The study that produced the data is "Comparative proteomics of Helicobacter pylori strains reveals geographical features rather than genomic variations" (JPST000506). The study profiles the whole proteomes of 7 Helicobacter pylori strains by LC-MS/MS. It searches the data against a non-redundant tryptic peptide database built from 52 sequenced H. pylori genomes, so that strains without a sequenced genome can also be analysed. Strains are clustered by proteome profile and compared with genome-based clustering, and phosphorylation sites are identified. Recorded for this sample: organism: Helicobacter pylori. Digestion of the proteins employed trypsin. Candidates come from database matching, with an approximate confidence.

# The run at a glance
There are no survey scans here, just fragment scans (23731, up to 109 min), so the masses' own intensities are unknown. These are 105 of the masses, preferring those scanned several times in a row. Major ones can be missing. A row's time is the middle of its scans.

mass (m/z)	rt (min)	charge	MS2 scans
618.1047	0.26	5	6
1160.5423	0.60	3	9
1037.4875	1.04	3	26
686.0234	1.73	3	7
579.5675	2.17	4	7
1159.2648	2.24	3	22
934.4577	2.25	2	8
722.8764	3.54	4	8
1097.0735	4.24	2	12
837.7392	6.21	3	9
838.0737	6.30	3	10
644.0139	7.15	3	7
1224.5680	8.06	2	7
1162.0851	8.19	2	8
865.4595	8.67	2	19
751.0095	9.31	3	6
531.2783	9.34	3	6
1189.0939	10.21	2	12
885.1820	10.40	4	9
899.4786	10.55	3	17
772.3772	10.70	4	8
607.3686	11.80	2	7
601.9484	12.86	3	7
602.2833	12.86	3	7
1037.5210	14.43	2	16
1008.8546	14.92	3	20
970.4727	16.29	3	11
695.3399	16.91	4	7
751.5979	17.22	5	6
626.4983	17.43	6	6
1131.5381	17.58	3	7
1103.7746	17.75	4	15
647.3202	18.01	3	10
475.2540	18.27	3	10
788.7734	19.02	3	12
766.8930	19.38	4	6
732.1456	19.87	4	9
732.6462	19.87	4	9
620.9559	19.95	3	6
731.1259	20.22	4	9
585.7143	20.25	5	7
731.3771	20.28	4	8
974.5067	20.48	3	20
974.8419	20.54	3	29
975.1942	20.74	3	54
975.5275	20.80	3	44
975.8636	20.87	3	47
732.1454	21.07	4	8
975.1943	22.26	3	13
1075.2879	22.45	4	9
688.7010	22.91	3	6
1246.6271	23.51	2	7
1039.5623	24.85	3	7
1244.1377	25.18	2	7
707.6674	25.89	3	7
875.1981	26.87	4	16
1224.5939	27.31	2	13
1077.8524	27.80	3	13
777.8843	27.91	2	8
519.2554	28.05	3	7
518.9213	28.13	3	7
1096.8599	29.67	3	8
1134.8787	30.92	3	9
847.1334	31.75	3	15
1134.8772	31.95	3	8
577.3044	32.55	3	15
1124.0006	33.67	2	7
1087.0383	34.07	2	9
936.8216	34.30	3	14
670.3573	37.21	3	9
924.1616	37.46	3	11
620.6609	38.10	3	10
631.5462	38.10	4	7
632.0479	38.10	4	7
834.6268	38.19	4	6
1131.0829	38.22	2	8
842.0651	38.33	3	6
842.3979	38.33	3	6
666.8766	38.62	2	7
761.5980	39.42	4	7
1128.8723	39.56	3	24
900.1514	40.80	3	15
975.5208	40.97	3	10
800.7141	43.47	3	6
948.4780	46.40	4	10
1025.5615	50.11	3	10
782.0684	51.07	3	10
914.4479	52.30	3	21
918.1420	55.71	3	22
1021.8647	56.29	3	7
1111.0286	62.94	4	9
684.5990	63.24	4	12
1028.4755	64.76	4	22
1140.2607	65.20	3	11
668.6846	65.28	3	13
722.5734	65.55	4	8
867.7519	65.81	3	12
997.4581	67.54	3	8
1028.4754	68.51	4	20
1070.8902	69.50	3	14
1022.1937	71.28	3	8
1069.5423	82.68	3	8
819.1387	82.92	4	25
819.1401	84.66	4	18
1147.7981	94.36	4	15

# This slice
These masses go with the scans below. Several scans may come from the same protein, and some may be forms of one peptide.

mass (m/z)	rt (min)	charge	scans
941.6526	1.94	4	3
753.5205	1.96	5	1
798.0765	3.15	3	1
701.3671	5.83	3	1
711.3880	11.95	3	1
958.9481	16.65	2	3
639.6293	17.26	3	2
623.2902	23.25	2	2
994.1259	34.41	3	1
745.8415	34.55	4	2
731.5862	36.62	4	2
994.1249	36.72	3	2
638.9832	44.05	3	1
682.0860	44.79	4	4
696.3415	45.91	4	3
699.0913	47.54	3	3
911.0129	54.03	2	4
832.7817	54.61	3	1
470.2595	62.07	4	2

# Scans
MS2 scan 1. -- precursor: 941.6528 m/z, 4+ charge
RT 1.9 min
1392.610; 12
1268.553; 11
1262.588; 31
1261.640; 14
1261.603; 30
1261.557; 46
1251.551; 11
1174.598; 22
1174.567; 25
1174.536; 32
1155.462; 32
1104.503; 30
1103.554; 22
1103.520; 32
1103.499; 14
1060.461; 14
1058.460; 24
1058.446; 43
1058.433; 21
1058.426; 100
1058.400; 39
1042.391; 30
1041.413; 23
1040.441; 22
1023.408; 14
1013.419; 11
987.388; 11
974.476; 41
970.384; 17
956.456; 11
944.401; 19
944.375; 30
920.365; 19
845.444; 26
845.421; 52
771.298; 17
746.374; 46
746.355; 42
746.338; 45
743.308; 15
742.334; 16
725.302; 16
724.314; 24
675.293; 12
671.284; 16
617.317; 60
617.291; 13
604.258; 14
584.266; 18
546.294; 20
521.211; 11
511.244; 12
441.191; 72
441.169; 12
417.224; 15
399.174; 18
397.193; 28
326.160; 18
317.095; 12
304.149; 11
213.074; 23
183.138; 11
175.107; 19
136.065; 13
Peak annotations: 546.294 is y4; 584.266 is b6; 604.258 is internal PDLDY; 617.317 is y5; 675.293 is internal PDLDYA; 724.314 is b8-H2O; 725.302 is b8-NH3; 742.334 is b8; 746.374 is y6; 845.444 is y7; 944.401 is b10; 956.456 is y8-H2O; 974.476 is y8; 1040.441 is b11-H2O; 1041.413 is b11-NH3; 1058.433 is b11; 1103.520 is y9; 1174.567 is y10; 1251.551 is b13-NH3; 1261.603 is y11; 1268.553 is b13; 1392.610 is y12
ID: APTAENSASDNPLADEPDLDYANMSAEEVEAEIER
P(correct): 0.90
Also possible: nothing close

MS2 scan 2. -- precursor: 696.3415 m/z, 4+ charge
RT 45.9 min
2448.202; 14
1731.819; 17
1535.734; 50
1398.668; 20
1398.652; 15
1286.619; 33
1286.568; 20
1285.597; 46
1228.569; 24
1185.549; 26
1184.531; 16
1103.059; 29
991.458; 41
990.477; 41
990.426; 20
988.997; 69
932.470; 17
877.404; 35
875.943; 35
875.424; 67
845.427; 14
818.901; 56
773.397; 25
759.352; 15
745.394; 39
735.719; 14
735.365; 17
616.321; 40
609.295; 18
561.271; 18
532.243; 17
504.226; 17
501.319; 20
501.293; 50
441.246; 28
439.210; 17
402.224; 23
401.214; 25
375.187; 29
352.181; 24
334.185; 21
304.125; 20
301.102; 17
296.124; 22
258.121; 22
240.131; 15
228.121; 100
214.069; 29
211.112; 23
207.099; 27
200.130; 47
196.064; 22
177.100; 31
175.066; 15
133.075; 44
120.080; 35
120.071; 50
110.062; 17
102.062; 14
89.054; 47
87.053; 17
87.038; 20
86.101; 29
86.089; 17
Peak annotations: 120.080 is imm. F; 501.319 is y4; 561.271 is b6-H2O; 745.394 is y6; 818.901 is y13++; 875.424 is y14++; 988.997 is y16++; 990.477 is y8; 1184.531 is y9; 1285.597 is y10; 1398.668 is y11; 1535.734 is y12
ID: GSSSFLNLNILTHLTH[Carbamidomethyl]NMEDVLNR
P(correct): 0.35
Also possible: nothing close

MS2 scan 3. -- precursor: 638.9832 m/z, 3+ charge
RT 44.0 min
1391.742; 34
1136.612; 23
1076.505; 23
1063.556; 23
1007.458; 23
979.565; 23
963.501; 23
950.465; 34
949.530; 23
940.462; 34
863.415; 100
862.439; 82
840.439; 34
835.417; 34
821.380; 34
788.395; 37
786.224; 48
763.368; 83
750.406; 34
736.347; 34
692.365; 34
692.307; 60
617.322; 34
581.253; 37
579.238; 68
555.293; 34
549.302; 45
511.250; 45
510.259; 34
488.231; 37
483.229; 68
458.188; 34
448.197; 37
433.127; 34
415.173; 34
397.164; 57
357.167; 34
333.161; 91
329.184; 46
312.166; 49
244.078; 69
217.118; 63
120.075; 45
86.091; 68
Peak annotations: 448.197 is y4; 510.259 is b5-H2O; 579.238 is y5; 736.347 is b7-H2O; 763.368 is y7; 835.417 is b8-H2O; 862.439 is y8; 940.462 is b9
ID: EGLDLPEVSLVAIMDADK
P(correct): 0.90
Also possible: nothing close

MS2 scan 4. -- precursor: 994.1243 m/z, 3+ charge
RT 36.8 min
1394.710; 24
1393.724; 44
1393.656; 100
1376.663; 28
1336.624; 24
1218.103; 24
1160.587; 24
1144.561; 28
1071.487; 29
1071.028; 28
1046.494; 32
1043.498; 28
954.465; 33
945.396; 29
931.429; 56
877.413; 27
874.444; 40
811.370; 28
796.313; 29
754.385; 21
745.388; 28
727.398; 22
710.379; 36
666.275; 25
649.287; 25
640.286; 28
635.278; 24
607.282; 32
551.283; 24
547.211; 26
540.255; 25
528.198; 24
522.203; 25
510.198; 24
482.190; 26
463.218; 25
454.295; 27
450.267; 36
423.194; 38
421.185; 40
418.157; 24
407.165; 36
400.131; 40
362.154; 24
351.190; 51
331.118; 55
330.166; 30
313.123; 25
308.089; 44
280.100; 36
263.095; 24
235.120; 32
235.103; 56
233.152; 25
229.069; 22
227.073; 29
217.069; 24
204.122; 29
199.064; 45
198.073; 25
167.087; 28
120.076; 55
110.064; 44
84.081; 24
Peak annotations: 84.081 is imm. K-NH3; 418.157 is b5; 450.267 is y4; 874.444 is y8; 1046.494 is y9; 1071.028 is y18++; 1144.561 is y19++; 1218.103 is y20++; 1376.663 is y12-NH3
ID: DTGGSQFFLC[Carbamidomethyl]FVDLPHLD[Carbamidomethyl]GEHTVFGK
P(correct): 0.25
Also possible: DTGGSQFFLC[Carbamidomethyl]FVDLPHLDGEH[Carbamidomethyl]TVFGK (0.05); DTGGSQFFLC[Carbamidomethyl]FVDLPH[Carbamidomethyl]LDGEHTVFGK (0.05)
Positional isomers that this scan does not fully resolve.

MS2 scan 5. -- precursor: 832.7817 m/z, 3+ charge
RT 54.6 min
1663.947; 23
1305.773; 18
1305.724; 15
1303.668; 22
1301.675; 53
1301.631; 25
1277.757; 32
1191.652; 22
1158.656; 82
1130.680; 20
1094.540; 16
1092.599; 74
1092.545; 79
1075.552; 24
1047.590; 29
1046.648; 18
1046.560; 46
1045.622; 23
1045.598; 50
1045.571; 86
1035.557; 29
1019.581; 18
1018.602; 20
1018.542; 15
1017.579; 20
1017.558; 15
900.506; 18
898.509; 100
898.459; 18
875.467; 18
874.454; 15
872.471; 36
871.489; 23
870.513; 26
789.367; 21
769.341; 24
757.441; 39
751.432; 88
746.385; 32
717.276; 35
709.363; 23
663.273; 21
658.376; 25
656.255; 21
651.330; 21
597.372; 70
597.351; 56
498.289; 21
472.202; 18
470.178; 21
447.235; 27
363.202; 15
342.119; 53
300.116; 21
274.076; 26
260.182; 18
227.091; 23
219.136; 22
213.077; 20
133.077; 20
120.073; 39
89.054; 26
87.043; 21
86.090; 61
Peak annotations: 498.289 is b4; 597.372 is b5; 658.376 is y6; 709.363 is internal PGFFIF; 751.432 is b7; 757.441 is y7; 870.513 is a8; 872.471 is y8; 898.509 is b8; 1017.579 is a9; 1035.557 is y9; 1045.571 is b9; 1075.552 is y10-NH3; 1092.545 is y10; 1158.656 is b10; 1191.652 is y11; 1305.724 is b11
ID: RELVVPGFFIFVGYDVNNAVLK
P(correct): 0.90
Also possible: nothing close

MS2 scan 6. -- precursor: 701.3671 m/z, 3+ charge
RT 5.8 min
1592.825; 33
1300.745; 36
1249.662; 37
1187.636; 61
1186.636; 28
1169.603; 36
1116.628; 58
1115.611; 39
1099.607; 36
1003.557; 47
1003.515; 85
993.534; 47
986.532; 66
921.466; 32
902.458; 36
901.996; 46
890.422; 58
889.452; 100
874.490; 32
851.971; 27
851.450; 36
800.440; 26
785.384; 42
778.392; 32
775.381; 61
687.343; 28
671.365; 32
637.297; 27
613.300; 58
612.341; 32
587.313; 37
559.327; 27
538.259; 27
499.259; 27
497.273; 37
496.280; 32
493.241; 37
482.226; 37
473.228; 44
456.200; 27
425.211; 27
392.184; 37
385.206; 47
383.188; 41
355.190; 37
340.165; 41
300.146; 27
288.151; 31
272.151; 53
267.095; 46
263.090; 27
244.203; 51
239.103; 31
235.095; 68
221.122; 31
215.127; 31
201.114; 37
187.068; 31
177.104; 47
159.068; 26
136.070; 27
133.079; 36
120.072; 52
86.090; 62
Peak annotations: 187.068 is b2; 383.188 is b4-H2O; 482.226 is y4-NH3; 496.280 is b5-H2O; 499.259 is y4; 612.341 is y5; 851.450 is y15++; 890.422 is y7; 901.996 is y16++; 986.532 is b10; 1003.515 is y8; 1099.607 is b11; 1169.603 is y10-H2O; 1187.636 is y10; 1300.745 is y11
ID: ADLTLNSSLAILN[Deamidated]YLNTHK
P(correct): 0.80
Also possible: ADLTLN[Deamidated]SSLAILNYLNTHK (0.10)
Positional isomers that this scan does not fully resolve.

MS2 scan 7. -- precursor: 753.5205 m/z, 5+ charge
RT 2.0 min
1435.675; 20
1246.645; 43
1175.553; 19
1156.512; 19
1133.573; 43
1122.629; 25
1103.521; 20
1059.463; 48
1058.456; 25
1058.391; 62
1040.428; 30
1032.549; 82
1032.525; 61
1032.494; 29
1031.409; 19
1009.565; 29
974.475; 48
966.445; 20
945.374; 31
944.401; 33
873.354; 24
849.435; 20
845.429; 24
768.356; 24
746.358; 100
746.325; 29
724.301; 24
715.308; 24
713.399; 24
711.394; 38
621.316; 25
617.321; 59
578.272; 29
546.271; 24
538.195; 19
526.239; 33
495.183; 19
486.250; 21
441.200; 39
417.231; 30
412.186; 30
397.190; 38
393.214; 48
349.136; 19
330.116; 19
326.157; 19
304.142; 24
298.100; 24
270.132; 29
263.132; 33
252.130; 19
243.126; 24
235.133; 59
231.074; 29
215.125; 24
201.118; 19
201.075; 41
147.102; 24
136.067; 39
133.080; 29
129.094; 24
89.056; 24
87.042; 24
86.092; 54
Same neutral mass as scan 1, at another charge and at about the same time. Recurring here: scan 1's b10, b11, y5, y6, y7, y8 and y9.
Peak annotations: 252.130 is b3-H2O; 617.321 is y5; 746.358 is y6; 845.429 is y7; 944.401 is b10; 974.475 is y8; 1040.428 is b11-H2O; 1058.456 is b11; 1103.521 is y9
ID: APTAENSASDNPLADEPDLDYANMSAEEVEAEIER
P(correct): 0.60
Also possible: nothing close

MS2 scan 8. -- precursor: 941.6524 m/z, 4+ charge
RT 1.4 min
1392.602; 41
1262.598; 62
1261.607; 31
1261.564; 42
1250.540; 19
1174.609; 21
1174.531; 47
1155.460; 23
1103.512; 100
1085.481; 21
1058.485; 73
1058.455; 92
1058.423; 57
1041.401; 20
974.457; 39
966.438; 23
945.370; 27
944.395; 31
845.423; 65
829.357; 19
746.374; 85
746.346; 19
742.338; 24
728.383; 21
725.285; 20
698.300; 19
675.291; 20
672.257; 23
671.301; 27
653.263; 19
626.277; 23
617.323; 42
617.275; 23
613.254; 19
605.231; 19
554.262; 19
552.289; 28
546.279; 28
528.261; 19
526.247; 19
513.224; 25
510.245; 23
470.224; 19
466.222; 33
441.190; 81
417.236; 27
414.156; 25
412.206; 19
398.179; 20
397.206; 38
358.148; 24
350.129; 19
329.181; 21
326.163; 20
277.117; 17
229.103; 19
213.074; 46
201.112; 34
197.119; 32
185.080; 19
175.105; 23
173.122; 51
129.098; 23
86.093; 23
The same precursor as scan 1. Shared peaks include scan 1's b8, b10, b11, y5, y6, y9 and y11.
Peak annotations: 397.206 is internal PLAD; 470.224 is b5; 526.247 is internal PLADE; 546.279 is y4; 617.323 is y5; 671.301 is b7; 742.338 is b8; 746.374 is y6; 829.357 is b9; 845.423 is y7; 944.395 is b10; 1041.401 is b11-NH3; 1058.423 is b11; 1103.512 is y9; 1250.540 is b13-H2O; 1261.607 is y11
ID: APTAENSASDNPLADEPDLDYANMSAEEVEAEIER
P(correct): 0.90
Also possible: nothing close

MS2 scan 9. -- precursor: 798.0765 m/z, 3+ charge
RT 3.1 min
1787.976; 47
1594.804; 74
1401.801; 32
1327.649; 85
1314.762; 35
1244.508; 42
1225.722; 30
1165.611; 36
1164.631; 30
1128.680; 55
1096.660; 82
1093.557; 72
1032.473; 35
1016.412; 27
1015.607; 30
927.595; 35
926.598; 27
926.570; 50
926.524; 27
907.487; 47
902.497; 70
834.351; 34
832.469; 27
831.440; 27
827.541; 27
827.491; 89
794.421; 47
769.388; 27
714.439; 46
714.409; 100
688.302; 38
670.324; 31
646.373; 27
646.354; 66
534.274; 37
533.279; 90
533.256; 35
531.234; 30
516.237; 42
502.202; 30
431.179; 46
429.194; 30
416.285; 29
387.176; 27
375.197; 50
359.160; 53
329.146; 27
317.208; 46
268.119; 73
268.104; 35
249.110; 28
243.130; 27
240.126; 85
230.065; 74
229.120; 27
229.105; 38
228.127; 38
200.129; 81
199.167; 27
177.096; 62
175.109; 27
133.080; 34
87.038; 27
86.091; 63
Peak annotations: 375.197 is b3; 533.279 is y4; 646.373 is y5; 1015.607 is y8; 1128.680 is y9; 1314.762 is y11; 1401.801 is y12; 1787.976 is y16
ID: NLFETSGLESGELLAK[Carbamidomethyl]LPFNR
P(correct): 0.40
Also possible: nothing close

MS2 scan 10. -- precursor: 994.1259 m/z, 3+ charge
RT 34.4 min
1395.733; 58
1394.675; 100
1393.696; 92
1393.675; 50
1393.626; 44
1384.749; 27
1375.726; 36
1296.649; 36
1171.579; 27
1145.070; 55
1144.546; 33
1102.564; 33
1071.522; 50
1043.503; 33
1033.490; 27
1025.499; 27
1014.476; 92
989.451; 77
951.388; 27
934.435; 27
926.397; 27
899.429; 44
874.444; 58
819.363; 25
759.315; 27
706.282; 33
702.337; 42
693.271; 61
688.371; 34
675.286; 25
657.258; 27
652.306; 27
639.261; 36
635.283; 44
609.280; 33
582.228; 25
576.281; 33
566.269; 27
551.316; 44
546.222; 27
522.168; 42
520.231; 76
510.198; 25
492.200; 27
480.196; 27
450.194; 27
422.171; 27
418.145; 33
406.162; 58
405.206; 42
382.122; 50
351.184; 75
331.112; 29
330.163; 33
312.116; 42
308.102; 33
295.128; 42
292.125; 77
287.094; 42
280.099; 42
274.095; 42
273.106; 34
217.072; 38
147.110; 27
Peak annotations: 147.110 is y1; 546.222 is b6; 551.316 is y5; 675.286 is b7-H2O; 688.371 is y6; 693.271 is b7; 874.444 is y8; 989.451 is y9; 1014.476 is y17++; 1102.564 is y10; 1144.546 is y19++; 1296.649 is y11; 1393.696 is y12
ID: DTGGSQFFLC[Carbamidomethyl]FVDLPH[Carbamidomethyl]LDGEHTVFGK
P(correct): 0.35
Also possible: nothing close

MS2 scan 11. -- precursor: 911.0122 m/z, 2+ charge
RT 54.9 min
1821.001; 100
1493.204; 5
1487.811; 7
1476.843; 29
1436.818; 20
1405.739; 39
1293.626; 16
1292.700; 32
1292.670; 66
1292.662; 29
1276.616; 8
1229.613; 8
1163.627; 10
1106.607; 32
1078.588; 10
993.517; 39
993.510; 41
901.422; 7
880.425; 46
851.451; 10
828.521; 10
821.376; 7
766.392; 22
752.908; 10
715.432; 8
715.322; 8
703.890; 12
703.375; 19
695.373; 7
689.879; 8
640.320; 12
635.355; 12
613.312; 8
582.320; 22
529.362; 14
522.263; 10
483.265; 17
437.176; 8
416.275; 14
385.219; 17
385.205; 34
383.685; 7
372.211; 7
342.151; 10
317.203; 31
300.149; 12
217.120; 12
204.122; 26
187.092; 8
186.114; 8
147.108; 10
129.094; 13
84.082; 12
Peak annotations: 385.219 is b3; 416.275 is y4; 529.362 is y5; 582.320 is b10++; 635.355 is b5; 703.375 is b12++; 715.432 is y7; 752.908 is b13++; 766.392 is b6; 828.521 is y8; 880.425 is b7; 993.517 is b8; 1106.607 is b9; 1163.627 is b10; 1292.670 is b11; 1405.739 is b12; 1436.818 is y13; 1487.811 is b13-NH3
ID: RLDHLMNLIGELVLGK
P(correct): 0.99
Also possible: nothing close

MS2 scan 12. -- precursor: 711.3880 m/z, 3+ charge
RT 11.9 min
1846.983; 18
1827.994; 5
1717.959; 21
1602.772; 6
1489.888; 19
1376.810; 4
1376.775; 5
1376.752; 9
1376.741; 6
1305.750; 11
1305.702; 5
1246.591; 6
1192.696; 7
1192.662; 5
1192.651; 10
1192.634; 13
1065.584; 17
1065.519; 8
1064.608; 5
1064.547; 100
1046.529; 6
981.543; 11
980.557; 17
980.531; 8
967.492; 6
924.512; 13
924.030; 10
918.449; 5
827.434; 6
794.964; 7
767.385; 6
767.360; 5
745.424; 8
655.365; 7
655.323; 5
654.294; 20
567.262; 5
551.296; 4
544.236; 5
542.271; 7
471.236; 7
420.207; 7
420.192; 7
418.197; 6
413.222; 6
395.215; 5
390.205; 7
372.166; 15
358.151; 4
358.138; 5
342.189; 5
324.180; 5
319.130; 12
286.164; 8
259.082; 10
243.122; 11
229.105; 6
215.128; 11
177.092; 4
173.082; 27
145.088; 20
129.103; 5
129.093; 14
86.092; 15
Peak annotations: 420.207 is y4; 654.294 is y6; 745.424 is y14++; 767.385 is y7; 794.964 is y15++; 827.434 is b8; 924.030 is y17++; 967.492 is y9; 980.557 is y18++; 1046.529 is y10-H2O; 1064.547 is y10; 1192.662 is y11; 1305.750 is y12; 1376.775 is y13; 1489.888 is y14; 1717.959 is y16; 1846.983 is y17
ID: TALEEVLALKPSLLSFSADK
P(correct): 0.99
Also possible: nothing close

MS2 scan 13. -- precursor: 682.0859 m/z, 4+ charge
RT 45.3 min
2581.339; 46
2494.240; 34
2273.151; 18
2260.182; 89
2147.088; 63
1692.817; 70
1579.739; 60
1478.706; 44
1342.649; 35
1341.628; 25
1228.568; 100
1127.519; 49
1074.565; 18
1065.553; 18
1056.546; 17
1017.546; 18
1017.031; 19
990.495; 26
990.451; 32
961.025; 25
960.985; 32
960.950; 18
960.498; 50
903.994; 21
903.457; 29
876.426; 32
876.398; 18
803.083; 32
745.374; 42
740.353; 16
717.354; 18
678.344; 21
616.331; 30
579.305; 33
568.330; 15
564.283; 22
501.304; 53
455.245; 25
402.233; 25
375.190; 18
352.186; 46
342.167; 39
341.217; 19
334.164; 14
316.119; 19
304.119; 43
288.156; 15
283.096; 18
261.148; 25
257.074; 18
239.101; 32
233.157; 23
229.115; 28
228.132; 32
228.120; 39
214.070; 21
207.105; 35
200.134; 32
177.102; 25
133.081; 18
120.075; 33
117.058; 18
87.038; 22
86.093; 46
Peak annotations: 228.132 is internal LN; 341.217 is internal LNL; 501.304 is y4; 579.305 is b16+++; 616.331 is y5; 678.344 is y17+++; 745.374 is y6; 803.083 is y20+++; 876.426 is y7; 903.457 is y15++; 960.498 is y16++; 990.451 is y8; 1017.031 is y17++; 1065.553 is y18-NH3++; 1127.519 is y9; 1228.568 is y10; 1341.628 is y11; 1478.706 is y12; 1579.739 is y13; 1692.817 is y14; 2147.088 is y18; 2260.182 is y19; 2494.240 is y21; 2581.339 is y22
ID: GSSSFLNLNILTHLTHNMEDVLNR
P(correct): 0.99
Also possible: nothing close

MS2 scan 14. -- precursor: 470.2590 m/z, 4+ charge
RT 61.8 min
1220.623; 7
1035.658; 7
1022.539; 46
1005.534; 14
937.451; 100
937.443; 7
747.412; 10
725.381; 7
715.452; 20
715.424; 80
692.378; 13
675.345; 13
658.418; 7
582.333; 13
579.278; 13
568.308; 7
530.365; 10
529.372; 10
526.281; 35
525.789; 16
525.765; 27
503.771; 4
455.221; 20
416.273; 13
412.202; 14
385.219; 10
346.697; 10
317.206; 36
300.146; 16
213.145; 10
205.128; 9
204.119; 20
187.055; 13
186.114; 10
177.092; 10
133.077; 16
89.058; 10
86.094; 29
Peak annotations: 86.094 is imm. L/I; 346.697 is b5++; 385.219 is b3; 525.789 is b8++; 529.372 is y5; 582.333 is b9++; 658.418 is y6; 675.345 is b11++; 692.378 is b5; 715.424 is y7; 937.451 is b7
ID: RLDH[Carbamidomethyl]LMNLIGELVLGK
P(correct): 0.35
Also possible: nothing close

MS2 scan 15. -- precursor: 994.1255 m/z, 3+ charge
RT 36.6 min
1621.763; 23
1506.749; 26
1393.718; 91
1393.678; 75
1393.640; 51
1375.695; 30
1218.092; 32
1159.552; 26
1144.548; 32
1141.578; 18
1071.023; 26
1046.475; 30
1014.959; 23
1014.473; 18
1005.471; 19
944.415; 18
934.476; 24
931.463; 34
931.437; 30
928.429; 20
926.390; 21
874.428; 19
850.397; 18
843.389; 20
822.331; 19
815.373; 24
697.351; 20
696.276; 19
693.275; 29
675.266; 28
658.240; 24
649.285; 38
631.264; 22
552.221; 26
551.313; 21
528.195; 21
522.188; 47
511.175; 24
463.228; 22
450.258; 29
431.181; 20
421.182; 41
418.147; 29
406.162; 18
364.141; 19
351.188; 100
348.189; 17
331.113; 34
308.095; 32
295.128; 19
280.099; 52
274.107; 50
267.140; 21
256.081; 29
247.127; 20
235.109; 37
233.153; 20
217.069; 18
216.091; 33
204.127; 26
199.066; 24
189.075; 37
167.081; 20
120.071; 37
Peak annotations: 199.066 is b2-H2O; 274.107 is b3; 348.189 is internal TVF; 418.147 is b5; 450.258 is y4; 463.228 is internal DLPH; 528.195 is b6-H2O; 551.313 is y5; 649.285 is internal PHLDGE; 675.266 is b7-H2O; 693.275 is b7; 697.351 is y12++; 822.331 is b8-H2O; 874.428 is y7; 931.463 is y8; 934.476 is y16++; 1005.471 is y17-H2O++; 1014.473 is y17++; 1046.475 is y9; 1071.023 is y18++; 1141.578 is y10-H2O; 1144.548 is y19++; 1159.552 is y10; 1218.092 is y20++; 1375.695 is y12-H2O; 1393.678 is y12; 1506.749 is y13; 1621.763 is y14
ID: DTGGSQFFLC[Carbamidomethyl]FVDLPHLDGEH[Carbamidomethyl]TVFGK
P(correct): 0.55
Also possible: DTGGSQFFLC[Carbamidomethyl]FVDLPHLDGE[Carbamidomethyl]HTVFGK (0.10); DTGGSQFFLC[Carbamidomethyl]FVDLPHLD[Carbamidomethyl]GEHTVFGK (0.05)
Positional isomers that this scan does not fully resolve.

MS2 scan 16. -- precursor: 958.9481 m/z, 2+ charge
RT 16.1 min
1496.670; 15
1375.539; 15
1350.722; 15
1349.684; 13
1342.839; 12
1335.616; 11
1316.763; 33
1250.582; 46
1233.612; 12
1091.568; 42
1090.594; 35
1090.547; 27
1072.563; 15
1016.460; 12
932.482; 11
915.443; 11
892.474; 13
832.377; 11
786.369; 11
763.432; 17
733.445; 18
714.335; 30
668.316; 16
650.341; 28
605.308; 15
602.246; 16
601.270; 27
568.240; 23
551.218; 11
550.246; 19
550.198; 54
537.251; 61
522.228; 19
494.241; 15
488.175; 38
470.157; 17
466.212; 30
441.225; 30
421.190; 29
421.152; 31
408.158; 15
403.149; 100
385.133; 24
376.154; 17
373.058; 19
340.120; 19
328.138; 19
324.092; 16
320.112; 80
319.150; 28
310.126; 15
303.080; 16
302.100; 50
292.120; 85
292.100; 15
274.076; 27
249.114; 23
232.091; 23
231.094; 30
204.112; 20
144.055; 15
Peak annotations: 650.341 is y5; 763.432 is y6; 892.474 is y7
ID: DDNPQEPKTEIIENFK
P(correct): 0.60
Also possible: nothing close

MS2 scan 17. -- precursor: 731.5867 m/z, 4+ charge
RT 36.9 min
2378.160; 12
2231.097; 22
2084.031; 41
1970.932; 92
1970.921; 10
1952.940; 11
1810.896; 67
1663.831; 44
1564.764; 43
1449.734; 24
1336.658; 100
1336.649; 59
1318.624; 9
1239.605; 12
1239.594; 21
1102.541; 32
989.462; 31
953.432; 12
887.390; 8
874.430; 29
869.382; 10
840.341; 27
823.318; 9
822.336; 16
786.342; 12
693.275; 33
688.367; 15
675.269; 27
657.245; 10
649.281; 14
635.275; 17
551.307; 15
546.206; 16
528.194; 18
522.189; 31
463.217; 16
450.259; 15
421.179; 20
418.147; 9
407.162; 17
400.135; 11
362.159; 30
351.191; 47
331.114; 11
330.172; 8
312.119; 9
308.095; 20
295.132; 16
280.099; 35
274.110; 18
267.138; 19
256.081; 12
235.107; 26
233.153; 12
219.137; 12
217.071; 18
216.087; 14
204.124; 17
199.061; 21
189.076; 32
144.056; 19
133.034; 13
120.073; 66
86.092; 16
Peak annotations: 418.147 is b5; 450.259 is y4; 528.194 is b6-H2O; 546.206 is b6; 551.307 is y5; 675.269 is b7-H2O; 688.367 is y6; 693.275 is b7; 822.336 is b8-H2O; 823.318 is b8-NH3; 840.341 is b8; 874.430 is y8; 953.432 is b9; 989.462 is y9; 1102.541 is y10; 1239.605 is y11; 1318.624 is y12-H2O; 1336.658 is y12; 1449.734 is y13; 1564.764 is y14; 1663.831 is y15; 1810.896 is y16; 1952.940 is y17-H2O; 1970.932 is y17; 2084.031 is y18; 2231.097 is y19; 2378.160 is y20
ID: DTGGSQFFLC[Carbamidomethyl]FVDLPHLDGEHTVFGK
P(correct): 0.99
Also possible: nothing close

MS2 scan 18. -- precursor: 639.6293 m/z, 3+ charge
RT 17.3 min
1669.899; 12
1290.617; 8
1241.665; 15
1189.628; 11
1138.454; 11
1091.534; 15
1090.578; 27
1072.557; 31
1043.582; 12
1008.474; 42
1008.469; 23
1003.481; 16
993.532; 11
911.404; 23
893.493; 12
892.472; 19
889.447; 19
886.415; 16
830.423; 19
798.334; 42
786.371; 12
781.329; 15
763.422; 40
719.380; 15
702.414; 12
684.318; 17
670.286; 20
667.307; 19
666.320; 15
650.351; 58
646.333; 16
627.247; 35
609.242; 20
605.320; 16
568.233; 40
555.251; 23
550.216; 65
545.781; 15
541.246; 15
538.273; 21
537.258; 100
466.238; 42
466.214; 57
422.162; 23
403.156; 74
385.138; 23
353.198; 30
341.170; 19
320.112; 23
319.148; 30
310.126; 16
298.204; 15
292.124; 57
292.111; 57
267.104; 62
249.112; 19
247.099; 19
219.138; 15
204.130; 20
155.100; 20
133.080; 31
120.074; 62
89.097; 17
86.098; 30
Peak annotations: 86.098 is imm. L/I; 537.258 is y4; 650.351 is y5; 763.422 is y6; 892.472 is y7; 993.532 is y8
ID: DDNPQEPKTEIIENFK
P(correct): 0.85
Also possible: DDNPQEKPTEIIENFK (0.05)
Two adjacent residues could be the other way round.

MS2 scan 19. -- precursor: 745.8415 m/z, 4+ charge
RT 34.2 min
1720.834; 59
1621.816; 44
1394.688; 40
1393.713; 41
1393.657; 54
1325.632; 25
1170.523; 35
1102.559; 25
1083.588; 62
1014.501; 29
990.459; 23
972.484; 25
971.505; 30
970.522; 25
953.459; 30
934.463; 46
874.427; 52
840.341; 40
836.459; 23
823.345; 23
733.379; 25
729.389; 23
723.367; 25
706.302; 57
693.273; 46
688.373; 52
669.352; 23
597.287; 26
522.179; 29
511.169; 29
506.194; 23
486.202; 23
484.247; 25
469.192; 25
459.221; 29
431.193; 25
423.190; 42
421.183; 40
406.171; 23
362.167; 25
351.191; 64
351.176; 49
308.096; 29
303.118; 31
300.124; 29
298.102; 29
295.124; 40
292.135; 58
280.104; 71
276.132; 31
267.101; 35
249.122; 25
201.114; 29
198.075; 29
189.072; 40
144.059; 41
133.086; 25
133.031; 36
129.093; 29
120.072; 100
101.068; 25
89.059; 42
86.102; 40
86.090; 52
Peak annotations: 688.373 is y6; 693.273 is b7; 840.341 is b8; 874.427 is y8; 934.463 is y16++; 1014.501 is y17++; 1102.559 is y10; 1325.632 is y22++; 1393.713 is y12; 1621.816 is y14; 1720.834 is y15
ID: DTGGSQFFLC[Carbamidomethyl]FVDLPH[Carbamidomethyl]LDGEHTVFGK
P(correct): 0.35
Also possible: nothing close

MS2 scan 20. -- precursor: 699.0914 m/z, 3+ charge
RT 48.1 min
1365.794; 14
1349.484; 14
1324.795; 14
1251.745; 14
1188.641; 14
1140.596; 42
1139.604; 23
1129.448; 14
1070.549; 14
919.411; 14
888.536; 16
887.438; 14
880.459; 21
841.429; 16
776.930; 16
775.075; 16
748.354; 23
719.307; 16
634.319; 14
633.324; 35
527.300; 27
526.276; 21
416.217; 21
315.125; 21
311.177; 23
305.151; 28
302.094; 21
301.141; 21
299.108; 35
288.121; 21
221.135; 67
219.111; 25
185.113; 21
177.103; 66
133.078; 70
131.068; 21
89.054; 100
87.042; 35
Peak annotations: -
ID: unknown

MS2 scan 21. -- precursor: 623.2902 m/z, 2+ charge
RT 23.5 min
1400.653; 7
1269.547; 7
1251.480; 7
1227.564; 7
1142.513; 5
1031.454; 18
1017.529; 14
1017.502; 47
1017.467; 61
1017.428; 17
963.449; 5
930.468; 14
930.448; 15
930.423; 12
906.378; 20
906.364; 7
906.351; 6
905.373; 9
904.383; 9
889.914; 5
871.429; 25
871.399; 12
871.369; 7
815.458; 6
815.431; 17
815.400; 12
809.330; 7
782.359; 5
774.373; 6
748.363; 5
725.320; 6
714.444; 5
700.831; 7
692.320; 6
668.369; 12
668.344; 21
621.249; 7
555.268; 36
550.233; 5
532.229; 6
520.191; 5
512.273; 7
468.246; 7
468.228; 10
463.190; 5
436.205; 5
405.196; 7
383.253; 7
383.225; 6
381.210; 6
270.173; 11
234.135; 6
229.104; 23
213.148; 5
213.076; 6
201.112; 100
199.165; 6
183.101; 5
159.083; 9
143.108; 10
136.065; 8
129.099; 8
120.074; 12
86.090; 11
Peak annotations: 381.210 is y3; 468.246 is y4; 555.268 is y5; 668.369 is y6; 815.431 is y7; 930.448 is y8; 1017.502 is y9
ID: DLSDFLSSFSK
P(correct): 0.99
Also possible: nothing close

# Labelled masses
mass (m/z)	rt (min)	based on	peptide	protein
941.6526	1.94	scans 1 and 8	APTAENSASDNPLADEPDLDYANMSAEEVEAEIER	a variant or close relative of cheAY
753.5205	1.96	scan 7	APTAENSASDNPLADEPDLDYANMSAEEVEAEIER (uncertain)	a variant or close relative of cheAY, if the peptide is right
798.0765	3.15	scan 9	NLFETSGLESGELLAK[Carbamidomethyl]LPFNR (only a guess)	pepA, if the peptide is right
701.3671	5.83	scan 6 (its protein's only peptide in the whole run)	ADLTLNSSLAILN[Deamidated]YLNTHK (site uncertain)	Amino acid ABC transporter substrate-binding protein (A0AAE7P9K7) (rests on one peptide)
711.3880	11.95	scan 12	TALEEVLALKPSLLSFSADK	a variant or close relative of selA
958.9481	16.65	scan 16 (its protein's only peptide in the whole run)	DDNPQEPKTEIIENFK (uncertain)	site-specific DNA-methyltransferase (adenine-specific) (A0A1A9H9W2), if the peptide is right (rests on one peptide)
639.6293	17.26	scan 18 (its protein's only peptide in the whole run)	DDNPQEPKTEIIENFK	site-specific DNA-methyltransferase (adenine-specific) (A0A1A9H9W2) (rests on one peptide)
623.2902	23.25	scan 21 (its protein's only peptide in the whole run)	DLSDFLSSFSK	a variant or close relative of rsmH (rests on one peptide)
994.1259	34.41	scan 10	DTGGSQFFLC[Carbamidomethyl]FVDLPH[Carbamidomethyl]LDGEHTVFGK (only a guess)	ppiA, if the peptide is right
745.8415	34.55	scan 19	DTGGSQFFLC[Carbamidomethyl]FVDLPH[Carbamidomethyl]LDGEHTVFGK (only a guess)	ppiA, if the peptide is right
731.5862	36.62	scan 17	DTGGSQFFLC[Carbamidomethyl]FVDLPHLDGEHTVFGK	ppiA
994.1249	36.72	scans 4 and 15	DTGGSQFFLC[Carbamidomethyl]FVDLPHLDGEH[Carbamidomethyl]TVFGK (uncertain)	ppiA, if the peptide is right
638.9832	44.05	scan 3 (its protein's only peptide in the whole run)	EGLDLPEVSLVAIMDADK	uvrB (rests on one peptide)
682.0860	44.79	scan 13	GSSSFLNLNILTHLTHNMEDVLNR	cheAY
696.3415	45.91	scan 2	GSSSFLNLNILTHLTH[Carbamidomethyl]NMEDVLNR (only a guess)	cheAY, if the peptide is right
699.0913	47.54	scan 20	unlabelled	-
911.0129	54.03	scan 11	RLDHLMNLIGELVLGK	cheAY
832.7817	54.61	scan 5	RELVVPGFFIFVGYDVNNAVLK	trxB
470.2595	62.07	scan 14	RLDH[Carbamidomethyl]LMNLIGELVLGK (only a guess)	cheAY, if the peptide is right

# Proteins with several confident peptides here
- Scans 1, 8, 11 and 13: 3 peptides of Sensor histidine kinase CheAY (cheAY, O25153) or of its close relatives. Scans 2, 7 and 14 may belong here too.